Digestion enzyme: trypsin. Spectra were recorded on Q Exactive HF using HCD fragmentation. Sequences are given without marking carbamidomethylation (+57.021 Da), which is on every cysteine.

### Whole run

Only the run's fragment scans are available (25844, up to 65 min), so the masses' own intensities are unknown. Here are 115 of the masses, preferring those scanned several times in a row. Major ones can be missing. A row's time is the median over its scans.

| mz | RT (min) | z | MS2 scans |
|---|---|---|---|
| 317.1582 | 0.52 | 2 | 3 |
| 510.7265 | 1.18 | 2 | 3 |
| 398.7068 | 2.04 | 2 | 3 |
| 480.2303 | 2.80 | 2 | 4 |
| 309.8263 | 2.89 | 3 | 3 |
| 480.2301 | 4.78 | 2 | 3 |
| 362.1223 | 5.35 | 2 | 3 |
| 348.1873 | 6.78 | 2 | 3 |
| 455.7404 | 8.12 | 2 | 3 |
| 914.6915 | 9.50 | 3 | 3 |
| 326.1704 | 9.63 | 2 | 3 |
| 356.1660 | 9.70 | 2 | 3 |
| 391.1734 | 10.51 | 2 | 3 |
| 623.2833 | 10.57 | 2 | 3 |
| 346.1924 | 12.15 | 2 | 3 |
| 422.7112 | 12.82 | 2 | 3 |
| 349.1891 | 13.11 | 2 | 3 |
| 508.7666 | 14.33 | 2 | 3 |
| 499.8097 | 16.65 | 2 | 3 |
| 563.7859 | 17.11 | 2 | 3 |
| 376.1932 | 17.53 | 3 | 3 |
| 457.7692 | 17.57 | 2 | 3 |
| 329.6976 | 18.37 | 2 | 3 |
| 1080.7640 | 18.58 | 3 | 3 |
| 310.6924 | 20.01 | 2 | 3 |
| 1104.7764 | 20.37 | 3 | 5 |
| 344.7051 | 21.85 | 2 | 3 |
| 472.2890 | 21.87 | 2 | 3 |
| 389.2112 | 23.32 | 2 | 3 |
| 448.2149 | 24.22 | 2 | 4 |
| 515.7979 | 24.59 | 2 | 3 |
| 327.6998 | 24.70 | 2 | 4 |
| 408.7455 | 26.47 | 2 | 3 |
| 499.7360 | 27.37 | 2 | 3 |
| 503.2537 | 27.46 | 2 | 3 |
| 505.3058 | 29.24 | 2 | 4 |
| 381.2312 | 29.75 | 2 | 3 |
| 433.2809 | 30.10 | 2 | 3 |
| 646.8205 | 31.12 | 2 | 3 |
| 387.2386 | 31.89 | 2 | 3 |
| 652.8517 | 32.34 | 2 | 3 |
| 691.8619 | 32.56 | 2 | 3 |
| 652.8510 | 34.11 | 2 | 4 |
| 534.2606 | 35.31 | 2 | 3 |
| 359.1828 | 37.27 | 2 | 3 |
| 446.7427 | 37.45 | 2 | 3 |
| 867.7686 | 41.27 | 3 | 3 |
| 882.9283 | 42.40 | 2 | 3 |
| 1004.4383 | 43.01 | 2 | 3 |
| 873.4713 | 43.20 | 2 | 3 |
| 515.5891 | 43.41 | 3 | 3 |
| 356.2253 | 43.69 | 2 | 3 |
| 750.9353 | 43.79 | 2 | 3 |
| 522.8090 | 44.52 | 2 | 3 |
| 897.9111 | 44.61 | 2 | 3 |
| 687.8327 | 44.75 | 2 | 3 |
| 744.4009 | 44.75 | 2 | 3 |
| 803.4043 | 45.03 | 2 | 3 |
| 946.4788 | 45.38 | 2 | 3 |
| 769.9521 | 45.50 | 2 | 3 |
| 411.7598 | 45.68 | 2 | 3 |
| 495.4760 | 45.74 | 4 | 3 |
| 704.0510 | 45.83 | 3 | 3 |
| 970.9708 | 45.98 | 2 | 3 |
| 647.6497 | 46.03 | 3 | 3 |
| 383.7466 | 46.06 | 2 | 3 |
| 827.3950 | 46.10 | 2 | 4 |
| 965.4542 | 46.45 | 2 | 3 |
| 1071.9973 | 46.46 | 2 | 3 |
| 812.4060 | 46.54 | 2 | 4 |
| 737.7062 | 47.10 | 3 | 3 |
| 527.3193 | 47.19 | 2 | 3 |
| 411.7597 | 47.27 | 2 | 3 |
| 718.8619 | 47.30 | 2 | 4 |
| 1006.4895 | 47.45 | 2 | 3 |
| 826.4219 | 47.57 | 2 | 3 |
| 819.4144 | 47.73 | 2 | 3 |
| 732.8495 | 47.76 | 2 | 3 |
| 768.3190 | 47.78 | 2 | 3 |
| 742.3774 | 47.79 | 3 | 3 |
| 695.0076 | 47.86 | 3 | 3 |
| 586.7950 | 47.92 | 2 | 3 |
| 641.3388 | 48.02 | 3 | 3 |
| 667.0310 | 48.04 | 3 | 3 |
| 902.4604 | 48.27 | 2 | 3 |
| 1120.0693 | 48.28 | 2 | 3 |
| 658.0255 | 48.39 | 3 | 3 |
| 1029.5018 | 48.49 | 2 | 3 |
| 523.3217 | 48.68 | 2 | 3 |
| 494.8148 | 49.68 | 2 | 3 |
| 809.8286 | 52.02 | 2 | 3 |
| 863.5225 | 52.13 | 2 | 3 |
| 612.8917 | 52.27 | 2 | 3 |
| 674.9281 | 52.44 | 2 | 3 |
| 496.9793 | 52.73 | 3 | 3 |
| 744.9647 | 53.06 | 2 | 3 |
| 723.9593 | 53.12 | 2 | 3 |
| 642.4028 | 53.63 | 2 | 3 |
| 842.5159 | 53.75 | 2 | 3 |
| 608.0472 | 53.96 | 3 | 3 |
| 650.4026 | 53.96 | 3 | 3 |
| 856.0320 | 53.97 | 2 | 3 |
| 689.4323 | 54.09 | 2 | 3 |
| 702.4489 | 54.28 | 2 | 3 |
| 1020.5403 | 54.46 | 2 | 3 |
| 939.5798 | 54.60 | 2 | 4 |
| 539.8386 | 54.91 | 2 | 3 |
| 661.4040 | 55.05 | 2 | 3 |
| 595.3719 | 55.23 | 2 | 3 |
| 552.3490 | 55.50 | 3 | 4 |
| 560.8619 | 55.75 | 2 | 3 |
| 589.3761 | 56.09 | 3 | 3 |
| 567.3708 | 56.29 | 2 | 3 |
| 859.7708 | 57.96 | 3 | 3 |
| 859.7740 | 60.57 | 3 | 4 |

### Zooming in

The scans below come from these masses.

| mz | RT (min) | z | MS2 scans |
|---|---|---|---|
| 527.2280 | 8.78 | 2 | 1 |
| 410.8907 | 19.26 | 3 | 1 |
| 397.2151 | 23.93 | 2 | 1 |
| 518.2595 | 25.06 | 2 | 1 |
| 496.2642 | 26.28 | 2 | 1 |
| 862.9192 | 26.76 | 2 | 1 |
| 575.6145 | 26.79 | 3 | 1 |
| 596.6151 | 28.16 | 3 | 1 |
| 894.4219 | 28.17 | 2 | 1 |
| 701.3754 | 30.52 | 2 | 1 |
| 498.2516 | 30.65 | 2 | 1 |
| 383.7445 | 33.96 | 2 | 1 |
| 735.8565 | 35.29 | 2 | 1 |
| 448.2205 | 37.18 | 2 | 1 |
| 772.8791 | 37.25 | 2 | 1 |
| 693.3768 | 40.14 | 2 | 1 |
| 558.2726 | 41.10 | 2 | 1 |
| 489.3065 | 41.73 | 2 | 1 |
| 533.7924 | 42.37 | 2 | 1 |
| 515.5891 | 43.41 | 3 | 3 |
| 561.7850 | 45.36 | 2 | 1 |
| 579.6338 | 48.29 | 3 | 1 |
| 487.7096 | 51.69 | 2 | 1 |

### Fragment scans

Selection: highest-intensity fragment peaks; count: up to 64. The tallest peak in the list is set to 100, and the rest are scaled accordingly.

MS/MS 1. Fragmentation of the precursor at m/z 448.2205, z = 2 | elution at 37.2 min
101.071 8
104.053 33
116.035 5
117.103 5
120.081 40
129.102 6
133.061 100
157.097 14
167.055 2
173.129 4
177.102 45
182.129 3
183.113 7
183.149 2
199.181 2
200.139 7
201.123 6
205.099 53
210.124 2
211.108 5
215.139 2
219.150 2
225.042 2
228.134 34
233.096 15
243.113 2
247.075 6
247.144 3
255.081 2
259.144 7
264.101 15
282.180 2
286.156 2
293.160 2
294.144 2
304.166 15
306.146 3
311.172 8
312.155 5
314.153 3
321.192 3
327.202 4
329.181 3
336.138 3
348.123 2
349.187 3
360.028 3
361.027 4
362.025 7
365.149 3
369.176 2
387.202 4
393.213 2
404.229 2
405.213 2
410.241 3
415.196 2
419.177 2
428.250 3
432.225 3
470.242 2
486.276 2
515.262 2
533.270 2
Leading candidate: GFVQVTMN [confident]
Matched peaks: immonium Q at 101.071, immonium M at 104.053, y1-NH3+ at 116.035, immonium F at 120.081, y1+ at 133.061, int. VT-CO at 173.129, a2+ at 177.102, int. VT-H2O at 183.113, int. VQ-CO at 200.139, int. VT at 201.123, b2+ at 205.099, int. FV-CO at 219.150, int. VQ at 228.134, int. TM at 233.096, y2-NH3+ at 247.075, int. FV at 247.144, y2+ at 264.101, b3-H2O+ at 286.156, b3+ at 304.166, int. QVT-H2O at 311.172, int. VQV at 327.202, int. QVT at 329.181, y3-NH3+ at 348.123, y3+ at 365.149, a4+ at 404.229, b4-NH3+ at 415.196, int. VQVT at 428.250, b4+ at 432.225

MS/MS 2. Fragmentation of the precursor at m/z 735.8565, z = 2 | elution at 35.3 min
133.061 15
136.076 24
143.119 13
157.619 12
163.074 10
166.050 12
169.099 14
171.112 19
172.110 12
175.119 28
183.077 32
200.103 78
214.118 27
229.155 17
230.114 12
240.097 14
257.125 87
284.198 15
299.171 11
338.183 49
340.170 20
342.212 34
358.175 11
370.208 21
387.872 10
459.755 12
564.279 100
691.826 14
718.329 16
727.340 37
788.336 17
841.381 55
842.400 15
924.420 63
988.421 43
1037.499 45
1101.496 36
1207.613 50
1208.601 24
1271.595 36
Leading candidate: AQGLLM[Oxidation]NYPEYR [confident]
Matched peaks: immonium Y at 136.076, int. GL-CO at 143.119, int. GL at 171.112, a2+ at 172.110, y1+ at 175.119, b2-NH3+ at 183.077, b2+ at 200.103, b3-NH3+ at 240.097, b3+ at 257.125, int. GLL at 284.198, int. QGL at 299.171, y2+ at 338.183, a4+ at 342.212, b4+ at 370.208, y4+ at 564.279, y11-NH3++ at 691.826, y5+ at 727.340, y6+ at 841.381, y7-CH4SO+ at 924.420, y7+ at 988.421, y8-CH4SO+ at 1037.499, y8+ at 1101.496, y10-CH4SO+ at 1207.613, y10+ at 1271.595

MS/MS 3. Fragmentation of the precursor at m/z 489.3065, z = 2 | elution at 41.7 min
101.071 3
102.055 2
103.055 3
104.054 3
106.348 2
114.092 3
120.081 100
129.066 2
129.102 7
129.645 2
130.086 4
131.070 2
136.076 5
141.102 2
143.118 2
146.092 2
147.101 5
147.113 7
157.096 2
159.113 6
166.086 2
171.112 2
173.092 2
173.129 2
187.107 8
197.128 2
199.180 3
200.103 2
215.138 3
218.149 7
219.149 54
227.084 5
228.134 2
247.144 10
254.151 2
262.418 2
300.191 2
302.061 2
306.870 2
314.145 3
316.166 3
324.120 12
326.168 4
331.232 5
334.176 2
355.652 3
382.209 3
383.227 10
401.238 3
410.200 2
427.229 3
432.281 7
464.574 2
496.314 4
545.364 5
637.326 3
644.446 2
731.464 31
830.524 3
Leading candidate: FVSVITLAK [confident]
Matched peaks: immonium F at 120.081, y1-H2O+ at 129.102, y1-NH3+ at 130.086, y1+ at 147.113, int. VS-CO at 159.113, int. VS at 187.107, int. IT-H2O at 197.128, int. IT at 215.138, y2+ at 218.149, a2+ at 219.149, b2+ at 247.144, int. SVI at 300.191, b3-H2O+ at 316.166, y3+ at 331.232, b3+ at 334.176, int. SVIT at 401.238, y4+ at 432.281, y5+ at 545.364, y7+ at 731.464

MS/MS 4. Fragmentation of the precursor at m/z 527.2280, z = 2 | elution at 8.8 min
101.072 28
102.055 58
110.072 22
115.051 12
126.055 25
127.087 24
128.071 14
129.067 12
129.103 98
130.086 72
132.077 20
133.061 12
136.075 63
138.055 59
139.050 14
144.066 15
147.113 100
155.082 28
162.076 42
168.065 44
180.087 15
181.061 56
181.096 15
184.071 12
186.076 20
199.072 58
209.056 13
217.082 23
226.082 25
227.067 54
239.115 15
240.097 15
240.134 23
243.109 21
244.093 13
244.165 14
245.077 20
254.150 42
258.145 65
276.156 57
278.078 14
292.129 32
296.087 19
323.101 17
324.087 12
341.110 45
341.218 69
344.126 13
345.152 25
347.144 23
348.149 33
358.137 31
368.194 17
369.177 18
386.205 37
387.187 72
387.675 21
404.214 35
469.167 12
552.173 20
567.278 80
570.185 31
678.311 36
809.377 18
Leading candidate: EDNQYQEK [confident]
Matched peaks: immonium Q at 101.072, a1+ at 102.055, y1-H2O+ at 129.103, y1-NH3+ at 130.086, immonium Y at 136.075, y1+ at 147.113, a2+ at 217.082, b2-H2O+ at 227.067, int. NQ at 243.109, b2+ at 245.077, y2-H2O+ at 258.145, y2+ at 276.156, int. QY at 292.129, b3-H2O+ at 341.110, int. DNQ at 358.137, y3-H2O+ at 386.205, y3-NH3+ at 387.187, y3+ at 404.214, b4-H2O+ at 469.167, y4+ at 567.278, y5-NH3+ at 678.311, y6+ at 809.377

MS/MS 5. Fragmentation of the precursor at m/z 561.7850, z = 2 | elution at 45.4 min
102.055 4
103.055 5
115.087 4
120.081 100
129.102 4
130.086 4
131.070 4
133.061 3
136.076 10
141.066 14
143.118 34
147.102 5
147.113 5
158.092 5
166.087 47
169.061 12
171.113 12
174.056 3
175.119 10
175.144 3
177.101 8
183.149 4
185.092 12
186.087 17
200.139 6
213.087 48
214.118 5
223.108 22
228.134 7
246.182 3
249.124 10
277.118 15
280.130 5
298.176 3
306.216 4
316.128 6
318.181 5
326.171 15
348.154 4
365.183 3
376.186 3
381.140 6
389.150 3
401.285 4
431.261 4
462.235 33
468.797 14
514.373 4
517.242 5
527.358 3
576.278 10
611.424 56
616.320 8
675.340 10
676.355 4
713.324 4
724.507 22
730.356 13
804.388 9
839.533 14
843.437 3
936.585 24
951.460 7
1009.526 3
Leading candidate: KDCLVNIGGF [confident]
Matched peaks: immonium F at 120.081, y1+ at 166.087, y2+ at 223.108, int. IGG at 228.134, y3+ at 280.130, int. DCL at 389.150, b4+ at 517.242, b5+ at 616.320, b6-NH3+ at 713.324, b6+ at 730.356, b7+ at 843.437

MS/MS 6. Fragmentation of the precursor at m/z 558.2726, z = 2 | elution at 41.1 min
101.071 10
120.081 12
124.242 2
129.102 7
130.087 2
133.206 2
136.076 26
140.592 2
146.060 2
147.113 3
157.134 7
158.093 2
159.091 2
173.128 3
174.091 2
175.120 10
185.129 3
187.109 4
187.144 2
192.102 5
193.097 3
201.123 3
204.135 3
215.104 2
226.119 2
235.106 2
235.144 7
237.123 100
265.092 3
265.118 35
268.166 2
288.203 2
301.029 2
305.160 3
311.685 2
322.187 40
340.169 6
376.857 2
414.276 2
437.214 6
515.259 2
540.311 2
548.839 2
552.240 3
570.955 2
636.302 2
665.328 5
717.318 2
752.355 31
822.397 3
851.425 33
Leading candidate: TYVSLDDFR [confident]
Matched peaks: immonium F at 120.081, immonium Y at 136.076, y1-NH3+ at 158.093, int. SL-CO at 173.128, y1+ at 175.120, int. VS at 187.109, int. SL at 201.123, a2+ at 237.123, b2+ at 265.118, y2-NH3+ at 305.160, y2+ at 322.187, y3+ at 437.214, y4+ at 552.240, y5+ at 665.328, y6+ at 752.355, y7+ at 851.425

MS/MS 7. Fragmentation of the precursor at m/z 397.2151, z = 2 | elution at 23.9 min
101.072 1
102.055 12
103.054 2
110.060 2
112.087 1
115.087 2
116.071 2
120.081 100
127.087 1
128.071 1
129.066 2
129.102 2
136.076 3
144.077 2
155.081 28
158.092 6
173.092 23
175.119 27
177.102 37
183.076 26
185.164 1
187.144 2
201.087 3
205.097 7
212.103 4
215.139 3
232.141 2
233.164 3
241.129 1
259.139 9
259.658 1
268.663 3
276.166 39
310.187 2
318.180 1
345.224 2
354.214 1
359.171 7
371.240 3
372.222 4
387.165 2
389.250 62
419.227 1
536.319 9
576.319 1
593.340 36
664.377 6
Leading candidate: EAGFLTR [confident]
Matched peaks: int. AG-CO at 101.072, a1+ at 102.055, immonium R-NH3 at 112.087, immonium F at 120.081, int. AG at 129.066, y1-NH3+ at 158.092, a2+ at 173.092, y1+ at 175.119, int. GF-CO at 177.102, b2-H2O+ at 183.076, int. LT-CO at 187.144, b2+ at 201.087, int. GF at 205.097, int. LT at 215.139, y2-NH3+ at 259.139, y4-H2O++ at 259.658, y4++ at 268.663, y2+ at 276.166, int. GFL at 318.180, y3-H2O+ at 371.240, y3-NH3+ at 372.222, b4-H2O+ at 387.165, y3+ at 389.250, int. GFLT at 419.227, y4+ at 536.319, y5-NH3+ at 576.319, y5+ at 593.340, y6+ at 664.377

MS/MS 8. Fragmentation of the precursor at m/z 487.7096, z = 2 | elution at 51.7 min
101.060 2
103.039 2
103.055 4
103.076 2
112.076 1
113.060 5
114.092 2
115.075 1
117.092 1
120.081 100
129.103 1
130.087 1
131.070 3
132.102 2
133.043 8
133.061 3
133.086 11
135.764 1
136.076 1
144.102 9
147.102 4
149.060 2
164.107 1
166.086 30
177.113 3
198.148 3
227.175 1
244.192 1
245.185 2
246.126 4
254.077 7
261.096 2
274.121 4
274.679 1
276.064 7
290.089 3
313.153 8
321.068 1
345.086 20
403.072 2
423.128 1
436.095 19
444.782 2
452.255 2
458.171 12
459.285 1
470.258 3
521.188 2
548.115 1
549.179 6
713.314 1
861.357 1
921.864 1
Leading candidate: DCCIIFF [probable]
Matched peaks: immonium F at 120.081, immonium C(cam) at 133.043, y1+ at 166.086, int. II at 227.175, int. CI-CO at 246.126, int. CI at 274.121, b2+ at 276.064, y2+ at 313.153, int. CC at 321.068, b3+ at 436.095, b4+ at 549.179

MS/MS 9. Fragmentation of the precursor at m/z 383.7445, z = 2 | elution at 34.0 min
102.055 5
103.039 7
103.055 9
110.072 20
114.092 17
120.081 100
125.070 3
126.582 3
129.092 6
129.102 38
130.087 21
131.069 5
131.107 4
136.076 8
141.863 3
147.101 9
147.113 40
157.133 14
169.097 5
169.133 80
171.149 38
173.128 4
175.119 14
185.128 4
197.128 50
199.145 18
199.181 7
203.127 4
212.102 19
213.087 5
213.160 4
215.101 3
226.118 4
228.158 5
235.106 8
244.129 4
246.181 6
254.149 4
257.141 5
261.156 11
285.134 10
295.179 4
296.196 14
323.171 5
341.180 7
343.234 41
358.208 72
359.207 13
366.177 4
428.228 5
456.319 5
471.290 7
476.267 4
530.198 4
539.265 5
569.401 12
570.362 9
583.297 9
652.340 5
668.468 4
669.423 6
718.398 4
Leading candidate: PVVIPNK [confident]
Matched peaks: y1-H2O+ at 129.102, y1-NH3+ at 130.087, y1+ at 147.113, a2+ at 169.133, b2+ at 197.128, y2-NH3+ at 244.129, y2+ at 261.156, b3+ at 296.196, y3-NH3+ at 341.180, y3+ at 358.208, y4+ at 471.290, y5+ at 570.362, y6+ at 669.423

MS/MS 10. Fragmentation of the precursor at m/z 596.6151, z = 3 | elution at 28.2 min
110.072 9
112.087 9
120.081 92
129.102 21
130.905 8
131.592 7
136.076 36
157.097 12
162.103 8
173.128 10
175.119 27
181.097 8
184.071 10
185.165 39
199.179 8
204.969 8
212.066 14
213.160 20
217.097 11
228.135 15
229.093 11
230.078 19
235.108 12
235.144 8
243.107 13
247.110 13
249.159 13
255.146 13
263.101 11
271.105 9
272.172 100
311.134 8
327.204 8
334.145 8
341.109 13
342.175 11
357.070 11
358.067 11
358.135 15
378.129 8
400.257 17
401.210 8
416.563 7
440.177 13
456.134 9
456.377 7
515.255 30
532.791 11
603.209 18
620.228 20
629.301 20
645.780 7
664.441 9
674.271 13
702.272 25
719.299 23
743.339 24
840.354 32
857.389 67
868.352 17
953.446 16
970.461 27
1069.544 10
Leading candidate: FDDNAGVVINNNNEPR [confident]
Matched peaks: immonium R-NH3 at 112.087, immonium F at 120.081, int. GV-CO at 129.102, int. GV at 157.097, y1+ at 175.119, int. VI-CO at 185.165, int. VI at 213.160, int. IN at 228.135, int. NN at 229.093, int. DN at 230.078, a2+ at 235.108, int. NAG at 243.107, y2-NH3+ at 255.146, b2+ at 263.101, y2+ at 272.172, int. VIN at 327.204, int. INN at 342.175, int. NNE at 358.135, b3+ at 378.129, y3+ at 401.210, y4+ at 515.255, b6-NH3+ at 603.209, b6+ at 620.228, y5+ at 629.301, b7-NH3+ at 702.272, b7+ at 719.299, y6+ at 743.339, y7-NH3+ at 840.354, y7+ at 857.389, y8-NH3+ at 953.446, y8+ at 970.461, y9+ at 1069.544

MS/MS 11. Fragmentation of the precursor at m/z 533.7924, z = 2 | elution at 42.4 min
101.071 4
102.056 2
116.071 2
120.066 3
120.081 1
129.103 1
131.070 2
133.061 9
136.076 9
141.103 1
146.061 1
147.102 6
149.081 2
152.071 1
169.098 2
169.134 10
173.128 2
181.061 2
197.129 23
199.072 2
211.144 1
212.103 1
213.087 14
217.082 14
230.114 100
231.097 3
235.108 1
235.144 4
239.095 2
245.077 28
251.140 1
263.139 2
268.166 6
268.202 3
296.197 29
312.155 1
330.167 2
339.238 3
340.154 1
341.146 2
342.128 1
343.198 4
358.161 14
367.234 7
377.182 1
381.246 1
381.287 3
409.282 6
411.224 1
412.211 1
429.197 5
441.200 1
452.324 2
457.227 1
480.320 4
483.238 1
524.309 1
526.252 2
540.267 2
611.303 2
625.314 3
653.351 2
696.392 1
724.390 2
Leading candidate: unassigned

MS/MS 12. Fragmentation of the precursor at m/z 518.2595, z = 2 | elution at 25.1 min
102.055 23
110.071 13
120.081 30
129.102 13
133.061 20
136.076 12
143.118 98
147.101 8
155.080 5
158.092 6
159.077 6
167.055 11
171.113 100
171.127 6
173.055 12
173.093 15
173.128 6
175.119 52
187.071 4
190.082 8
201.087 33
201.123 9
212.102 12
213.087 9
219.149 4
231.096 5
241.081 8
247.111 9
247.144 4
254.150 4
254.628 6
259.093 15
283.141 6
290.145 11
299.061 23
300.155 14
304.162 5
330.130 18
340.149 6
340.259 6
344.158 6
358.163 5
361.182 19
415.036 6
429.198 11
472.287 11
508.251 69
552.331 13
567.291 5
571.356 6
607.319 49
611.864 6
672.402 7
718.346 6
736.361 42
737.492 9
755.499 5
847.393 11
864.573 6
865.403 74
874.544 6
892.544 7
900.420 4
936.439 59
Leading candidate: VAEEVFADR [confident]
Matched peaks: immonium E at 102.055, immonium F at 120.081, a2+ at 143.118, y1-NH3+ at 158.092, int. AD-CO at 159.077, b2+ at 171.113, int. AE-CO at 173.093, y1+ at 175.119, int. AD at 187.071, int. AE at 201.087, int. VF-CO at 219.149, int. EE-CO at 231.096, int. EE-H2O at 241.081, int. VF at 247.144, y4++ at 254.628, int. EE at 259.093, y2+ at 290.145, b3+ at 300.155, y5++ at 304.162, int. AEE at 330.130, int. EEV-H2O at 340.149, y3-NH3+ at 344.158, int. EEV at 358.163, y3+ at 361.182, b4+ at 429.198, y4+ at 508.251, y5+ at 607.319, y6-H2O+ at 718.346, y6+ at 736.361, y7-H2O+ at 847.393, y7+ at 865.403, y8+ at 936.439

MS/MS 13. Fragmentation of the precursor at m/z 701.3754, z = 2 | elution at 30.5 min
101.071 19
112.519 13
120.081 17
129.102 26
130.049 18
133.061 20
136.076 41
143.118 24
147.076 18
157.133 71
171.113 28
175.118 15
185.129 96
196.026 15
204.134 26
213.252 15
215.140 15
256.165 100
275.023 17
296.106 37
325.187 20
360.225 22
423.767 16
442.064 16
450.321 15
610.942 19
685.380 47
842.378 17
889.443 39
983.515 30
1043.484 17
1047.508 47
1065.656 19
Leading candidate: AIAVSAGM[Oxidation]PDLGVGK [confident]
Matched peaks: y1-H2O+ at 129.102, int. AV-CO at 143.118, a2+ at 157.133, int. AV at 171.113, b2+ at 185.129, y2+ at 204.134, b3+ at 256.165, y4+ at 360.225, y7+ at 685.380, y9+ at 889.443, y11-CH4SO+ at 983.515, y11+ at 1047.508

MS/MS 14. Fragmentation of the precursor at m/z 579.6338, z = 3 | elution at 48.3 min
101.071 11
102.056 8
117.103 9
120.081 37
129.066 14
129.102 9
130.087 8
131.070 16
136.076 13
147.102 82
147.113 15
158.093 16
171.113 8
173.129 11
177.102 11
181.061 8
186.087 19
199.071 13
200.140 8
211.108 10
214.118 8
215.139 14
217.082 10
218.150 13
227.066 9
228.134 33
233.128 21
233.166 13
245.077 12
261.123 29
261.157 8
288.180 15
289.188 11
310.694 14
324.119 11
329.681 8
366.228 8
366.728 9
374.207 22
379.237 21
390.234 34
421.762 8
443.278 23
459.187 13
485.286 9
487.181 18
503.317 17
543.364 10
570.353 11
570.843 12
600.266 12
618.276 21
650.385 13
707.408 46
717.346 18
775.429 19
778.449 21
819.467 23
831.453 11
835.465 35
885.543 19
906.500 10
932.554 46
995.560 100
Leading candidate: EDPYLVNAGAGFITAAK [confident]
Matched peaks: a1+ at 102.056, immonium F at 120.081, y1-H2O+ at 129.102, y1-NH3+ at 130.087, immonium Y at 136.076, y1+ at 147.113, int. GAG at 186.087, y2-H2O+ at 200.140, a2+ at 217.082, y2+ at 218.150, b2-H2O+ at 227.066, b2+ at 245.077, y3+ at 289.188, b3-H2O+ at 324.119, int. PYL at 374.207, y4+ at 390.234, b4-H2O+ at 487.181, y5+ at 503.317, b5-H2O+ at 600.266, b5+ at 618.276, y6+ at 650.385, y7+ at 707.408, b6+ at 717.346, y8+ at 778.449, y9+ at 835.465, y10+ at 906.500

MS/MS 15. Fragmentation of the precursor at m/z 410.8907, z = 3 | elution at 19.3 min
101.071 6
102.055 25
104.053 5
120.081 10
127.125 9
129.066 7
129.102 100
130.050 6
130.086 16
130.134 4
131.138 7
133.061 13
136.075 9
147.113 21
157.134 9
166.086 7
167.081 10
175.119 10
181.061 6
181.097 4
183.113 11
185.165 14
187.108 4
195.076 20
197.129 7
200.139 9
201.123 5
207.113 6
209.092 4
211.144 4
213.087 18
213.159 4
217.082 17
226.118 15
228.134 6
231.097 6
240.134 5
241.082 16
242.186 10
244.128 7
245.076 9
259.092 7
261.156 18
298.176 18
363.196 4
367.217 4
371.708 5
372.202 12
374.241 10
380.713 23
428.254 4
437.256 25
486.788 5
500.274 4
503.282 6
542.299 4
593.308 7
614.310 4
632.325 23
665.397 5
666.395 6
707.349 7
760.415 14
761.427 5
Leading candidate: EEVLKEEINK [confident]
Matched peaks: a1+ at 102.055, y1-H2O+ at 129.102, y1-NH3+ at 130.086, y1+ at 147.113, a2+ at 231.097, b2-H2O+ at 241.082, y2-NH3+ at 244.128, b2+ at 259.092, y2+ at 261.156, y6-H2O++ at 371.708, y6-NH3++ at 372.202, y3+ at 374.241, y6++ at 380.713, y7-H2O++ at 428.254, y7++ at 437.256, y8++ at 486.788, int. LKEE at 500.274, y4+ at 503.282, y5-H2O+ at 614.310, y5+ at 632.325, y6+ at 760.415

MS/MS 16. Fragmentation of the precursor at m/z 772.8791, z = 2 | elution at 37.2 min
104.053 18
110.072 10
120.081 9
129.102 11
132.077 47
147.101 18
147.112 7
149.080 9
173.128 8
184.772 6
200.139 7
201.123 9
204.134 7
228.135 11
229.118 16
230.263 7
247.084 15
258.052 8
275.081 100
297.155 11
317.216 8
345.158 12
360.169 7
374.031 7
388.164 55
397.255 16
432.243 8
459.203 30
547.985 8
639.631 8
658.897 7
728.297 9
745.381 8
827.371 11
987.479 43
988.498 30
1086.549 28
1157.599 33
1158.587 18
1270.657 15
Leading candidate: NCLAVGADEAFHIK [probable]
Matched peaks: immonium H at 110.072, immonium F at 120.081, y1-H2O+ at 129.102, y1+ at 147.112, int. AVG at 228.135, a2+ at 247.084, b2-NH3+ at 258.052, b2+ at 275.081, int. CLA at 345.158, a3+ at 360.169, b3+ at 388.164, y3+ at 397.255, b4+ at 459.203, y9+ at 987.479, y10+ at 1086.549, y11+ at 1157.599, y12+ at 1270.657

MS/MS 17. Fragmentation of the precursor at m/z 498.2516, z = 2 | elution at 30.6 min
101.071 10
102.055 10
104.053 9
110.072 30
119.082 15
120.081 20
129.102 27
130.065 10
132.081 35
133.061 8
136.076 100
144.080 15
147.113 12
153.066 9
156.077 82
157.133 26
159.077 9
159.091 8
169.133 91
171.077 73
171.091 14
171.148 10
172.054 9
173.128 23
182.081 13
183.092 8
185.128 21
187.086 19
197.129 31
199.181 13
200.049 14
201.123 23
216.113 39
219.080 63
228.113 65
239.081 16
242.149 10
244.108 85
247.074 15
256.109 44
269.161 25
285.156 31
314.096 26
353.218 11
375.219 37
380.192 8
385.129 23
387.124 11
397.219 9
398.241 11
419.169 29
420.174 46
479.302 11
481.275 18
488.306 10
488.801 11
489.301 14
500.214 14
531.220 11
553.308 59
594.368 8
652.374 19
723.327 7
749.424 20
Leading candidate: DMPVGVQIH [confident]
Matched peaks: immonium Q at 101.071, immonium M at 104.053, immonium H at 110.072, y1+ at 156.077, a2+ at 219.080, b2+ at 247.074, y2+ at 269.161, int. GVQ at 285.156, int. PVGV at 353.218, y7++ at 375.219, y3-NH3+ at 380.192, y3+ at 397.219, int. GVQI at 398.241, int. PVGVQ at 481.275, b5+ at 500.214, y5+ at 553.308, y6+ at 652.374, y7+ at 749.424

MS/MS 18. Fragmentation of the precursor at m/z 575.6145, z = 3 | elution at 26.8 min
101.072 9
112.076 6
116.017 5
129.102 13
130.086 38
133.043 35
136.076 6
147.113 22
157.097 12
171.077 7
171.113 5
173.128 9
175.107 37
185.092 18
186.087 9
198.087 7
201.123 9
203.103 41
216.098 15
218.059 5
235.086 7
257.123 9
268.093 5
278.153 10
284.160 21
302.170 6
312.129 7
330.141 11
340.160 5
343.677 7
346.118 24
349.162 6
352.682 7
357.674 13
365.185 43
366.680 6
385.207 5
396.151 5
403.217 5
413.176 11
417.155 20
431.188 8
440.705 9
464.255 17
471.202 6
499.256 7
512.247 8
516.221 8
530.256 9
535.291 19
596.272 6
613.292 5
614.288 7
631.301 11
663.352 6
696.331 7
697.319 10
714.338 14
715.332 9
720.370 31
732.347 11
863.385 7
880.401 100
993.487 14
Leading candidate: TTVTNNTICGQAVSMK [confident]
Matched peaks: immonium Q at 101.072, y1-H2O+ at 129.102, y1-NH3+ at 130.086, immonium C(cam) at 133.043, y1+ at 147.113, int. AV at 171.113, int. TV-CO at 173.128, a2+ at 175.107, b2-H2O+ at 185.092, int. GQ at 186.087, int. TN-H2O at 198.087, int. TV at 201.123, b2+ at 203.103, int. TN at 216.098, int. CG at 218.059, int. GQA at 257.123, y2+ at 278.153, b3-H2O+ at 284.160, b3+ at 302.170, int. TNN-H2O at 312.129, int. TNN at 330.141, int. CGQ at 346.118, y3+ at 365.185, b4-H2O+ at 385.207, b4+ at 403.217, int. CGQA at 417.155, int. TNNT at 431.188, y8++ at 440.705, y4+ at 464.255, b5-H2O+ at 499.256, y5+ at 535.291, b6-H2O+ at 613.292, b6+ at 631.301, y6+ at 663.352, b7-H2O+ at 714.338, b7-NH3+ at 715.332, y7+ at 720.370, b7+ at 732.347, y8+ at 880.401, y9+ at 993.487

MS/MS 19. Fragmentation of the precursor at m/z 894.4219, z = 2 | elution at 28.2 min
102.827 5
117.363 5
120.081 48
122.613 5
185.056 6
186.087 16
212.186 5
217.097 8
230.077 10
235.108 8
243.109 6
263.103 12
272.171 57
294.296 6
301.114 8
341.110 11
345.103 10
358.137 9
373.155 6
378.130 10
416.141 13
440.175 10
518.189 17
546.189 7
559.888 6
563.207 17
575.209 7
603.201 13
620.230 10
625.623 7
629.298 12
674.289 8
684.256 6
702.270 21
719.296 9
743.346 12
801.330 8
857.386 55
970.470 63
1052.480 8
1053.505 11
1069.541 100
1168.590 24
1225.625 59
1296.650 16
The same neutral mass as scan 10, at another charge and at about the same time. Shared peaks include that scan's b6+, b7+, y2+, y5+, y6+, y7+, y8+ and y9+.
Leading candidate: FDDNAGVVINNNNEPR [confident]
Matched peaks: immonium F at 120.081, int. NA at 186.087, int. DN at 230.077, a2+ at 235.108, int. NAG at 243.109, b2+ at 263.103, y2+ at 272.171, int. DNA at 301.114, int. DDN at 345.103, int. NNE at 358.137, b3+ at 378.130, int. DDNA at 416.141, b5-NH3+ at 546.189, b5+ at 563.207, b6-NH3+ at 603.201, b6+ at 620.230, y5+ at 629.298, b7-NH3+ at 702.270, b7+ at 719.296, y6+ at 743.346, b8-NH3+ at 801.330, y7+ at 857.386, y8+ at 970.470, y9+ at 1069.541, y10+ at 1168.590, y11+ at 1225.625, y12+ at 1296.650

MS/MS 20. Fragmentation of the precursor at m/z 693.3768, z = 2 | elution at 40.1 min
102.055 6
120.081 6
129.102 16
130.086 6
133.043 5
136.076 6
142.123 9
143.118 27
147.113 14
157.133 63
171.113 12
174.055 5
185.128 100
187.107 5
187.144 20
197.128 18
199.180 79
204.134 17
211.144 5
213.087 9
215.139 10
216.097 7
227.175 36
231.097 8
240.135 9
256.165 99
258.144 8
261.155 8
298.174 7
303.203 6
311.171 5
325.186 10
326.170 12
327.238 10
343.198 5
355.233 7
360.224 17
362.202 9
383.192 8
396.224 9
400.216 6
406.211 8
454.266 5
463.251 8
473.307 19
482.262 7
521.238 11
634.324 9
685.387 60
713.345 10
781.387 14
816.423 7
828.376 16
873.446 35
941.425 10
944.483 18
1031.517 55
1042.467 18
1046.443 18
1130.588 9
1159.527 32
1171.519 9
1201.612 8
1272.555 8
Against scan 13, the neutral mass is about 16.00 Da lighter. Recurring here: that scan's b2+, b3+, y2+, y4+ and y7+. Shifted by that mass: scan 13's y9+ to 873.446, y11+ to 1031.517.
Leading candidate: AIAVSAGMPDLGVGK [confident]
Matched peaks: y1-H2O+ at 129.102, y1-NH3+ at 130.086, int. AV-CO at 143.118, y1+ at 147.113, a2+ at 157.133, int. AV at 171.113, b2+ at 185.128, y2-NH3+ at 187.107, y2+ at 204.134, int. PD at 213.087, int. SAG at 216.097, int. AVS-H2O at 240.135, b3+ at 256.165, int. AVS at 258.144, y3+ at 303.203, int. PDL at 326.170, a4+ at 327.238, y7++ at 343.198, b4+ at 355.233, y4+ at 360.224, int. PDLG at 383.192, y5+ at 473.307, int. PDLGV at 482.262, y7+ at 685.387, y8+ at 816.423, y9+ at 873.446, y10+ at 944.483, y11+ at 1031.517, y12+ at 1130.588, y13+ at 1201.612
Likely interfering peptide: LTETCFLDCVK (2+), giving b2+ at 215.139, y3+ at 406.211, y4+ at 521.238, y5+ at 634.324, y6+ at 781.387, y7+ at 941.425, y8+ at 1042.467, y10+ at 1272.555

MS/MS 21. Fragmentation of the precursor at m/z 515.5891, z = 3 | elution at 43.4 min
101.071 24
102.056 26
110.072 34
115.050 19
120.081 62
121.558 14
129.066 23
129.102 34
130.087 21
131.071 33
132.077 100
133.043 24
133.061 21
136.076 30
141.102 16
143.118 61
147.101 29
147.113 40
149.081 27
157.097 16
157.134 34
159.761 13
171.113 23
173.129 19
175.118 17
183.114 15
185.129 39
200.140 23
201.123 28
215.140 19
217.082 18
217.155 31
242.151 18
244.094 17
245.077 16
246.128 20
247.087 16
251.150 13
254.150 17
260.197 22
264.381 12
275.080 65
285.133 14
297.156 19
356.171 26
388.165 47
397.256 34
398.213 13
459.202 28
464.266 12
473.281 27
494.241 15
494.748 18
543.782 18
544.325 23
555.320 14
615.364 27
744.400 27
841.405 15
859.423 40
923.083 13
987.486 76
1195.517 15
The same neutral mass as scan 16, at another charge, but 6 min later. The peaks in common include that scan's b2+, b3+, b4+, y1+, y3+ and y9+.
Leading candidate: NCLAVGADEAFHIK [confident]
Matched peaks: immonium E at 102.056, immonium H at 110.072, immonium F at 120.081, y1-H2O+ at 129.102, y1-NH3+ at 130.087, immonium C(cam) at 133.043, y1+ at 147.113, int. GAD at 244.094, a2+ at 247.087, y2+ at 260.197, b2+ at 275.080, int. AFH at 356.171, b3+ at 388.165, y3+ at 397.256, b4+ at 459.202, y9++ at 494.241, y10++ at 543.782, y4+ at 544.325, y5+ at 615.364, y6+ at 744.400, y7+ at 859.423, y9+ at 987.486

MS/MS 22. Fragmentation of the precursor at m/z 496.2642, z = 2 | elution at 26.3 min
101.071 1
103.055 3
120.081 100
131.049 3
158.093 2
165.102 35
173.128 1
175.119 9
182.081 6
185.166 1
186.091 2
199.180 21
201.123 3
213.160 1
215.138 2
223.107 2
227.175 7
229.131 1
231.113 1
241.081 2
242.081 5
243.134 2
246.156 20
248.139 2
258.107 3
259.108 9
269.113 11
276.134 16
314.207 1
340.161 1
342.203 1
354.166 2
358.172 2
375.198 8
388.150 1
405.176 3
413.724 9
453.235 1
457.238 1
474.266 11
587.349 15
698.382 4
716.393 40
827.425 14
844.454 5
Leading candidate: FQELVEAR [confident]
Matched peaks: immonium Q at 101.071, immonium F at 120.081, y1-NH3+ at 158.093, y1+ at 175.119, int. LV-CO at 185.166, int. LV at 213.160, int. EL-CO at 215.138, y2-NH3+ at 229.131, int. EL at 243.134, y2+ at 246.156, a2+ at 248.139, int. QE at 258.107, b2-NH3+ at 259.108, b2+ at 276.134, int. ELV at 342.203, y3-NH3+ at 358.172, y3+ at 375.198, b3-NH3+ at 388.150, b3+ at 405.176, y7-H2O++ at 413.724, y4-NH3+ at 457.238, y4+ at 474.266, y5+ at 587.349, y6-H2O+ at 698.382, y6+ at 716.393, y7-NH3+ at 827.425, y7+ at 844.454

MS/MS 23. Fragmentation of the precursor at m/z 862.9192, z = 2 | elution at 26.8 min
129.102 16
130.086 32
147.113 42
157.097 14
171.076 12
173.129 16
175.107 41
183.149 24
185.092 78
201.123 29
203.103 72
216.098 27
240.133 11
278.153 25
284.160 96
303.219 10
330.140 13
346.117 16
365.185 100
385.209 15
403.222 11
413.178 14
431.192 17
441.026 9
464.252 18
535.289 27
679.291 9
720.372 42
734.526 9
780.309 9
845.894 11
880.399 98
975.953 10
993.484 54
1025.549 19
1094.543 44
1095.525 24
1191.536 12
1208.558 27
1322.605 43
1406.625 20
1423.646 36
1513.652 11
The same neutral mass as scan 18, in a different charge state and at about the same time. Recurring here: scan 18's y1+, y2+, y3+, y4+, y5+, y7+, y8+ and y9+.
Leading candidate: TTVTNNTICGQAVSMK [confident]
Matched peaks: y1-H2O+ at 129.102, y1-NH3+ at 130.086, y1+ at 147.113, int. TV-CO at 173.129, a2+ at 175.107, b2-H2O+ at 185.092, int. TV at 201.123, b2+ at 203.103, int. TN at 216.098, y2+ at 278.153, b3-H2O+ at 284.160, int. TNN at 330.140, int. CGQ at 346.117, y3+ at 365.185, b4-H2O+ at 385.209, b4+ at 403.222, y4+ at 464.252, y5+ at 535.289, y7+ at 720.372, y8+ at 880.399, y9+ at 993.484, y10+ at 1094.543, y11-NH3+ at 1191.536, y11+ at 1208.558, y12+ at 1322.605, y13-NH3+ at 1406.625, y13+ at 1423.646

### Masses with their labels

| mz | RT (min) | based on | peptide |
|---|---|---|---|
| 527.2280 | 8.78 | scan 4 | EDNQYQEK |
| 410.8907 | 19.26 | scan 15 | EEVLKEEINK |
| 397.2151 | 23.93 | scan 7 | EAGFLTR |
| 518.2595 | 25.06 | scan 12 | VAEEVFADR |
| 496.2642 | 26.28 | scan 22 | FQELVEAR |
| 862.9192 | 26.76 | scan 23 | TTVTNNTICGQAVSMK |
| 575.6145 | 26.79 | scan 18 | TTVTNNTICGQAVSMK |
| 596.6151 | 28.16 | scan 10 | FDDNAGVVINNNNEPR |
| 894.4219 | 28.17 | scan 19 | FDDNAGVVINNNNEPR |
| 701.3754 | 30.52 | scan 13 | AIAVSAGM[Oxidation]PDLGVGK |
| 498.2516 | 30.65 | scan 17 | DMPVGVQIH |
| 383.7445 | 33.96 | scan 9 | PVVIPNK |
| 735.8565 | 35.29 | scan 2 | AQGLLM[Oxidation]NYPEYR |
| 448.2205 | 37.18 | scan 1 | GFVQVTMN |
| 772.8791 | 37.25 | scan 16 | NCLAVGADEAFHIK |
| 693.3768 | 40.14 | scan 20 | AIAVSAGMPDLGVGK |
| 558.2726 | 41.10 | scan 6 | TYVSLDDFR |
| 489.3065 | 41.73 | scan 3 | FVSVITLAK |
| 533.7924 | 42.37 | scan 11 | unlabelled |
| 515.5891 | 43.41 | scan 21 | NCLAVGADEAFHIK |
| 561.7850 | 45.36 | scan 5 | KDCLVNIGGF |
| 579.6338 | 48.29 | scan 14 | EDPYLVNAGAGFITAAK |
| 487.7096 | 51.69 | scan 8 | DCCIIFF |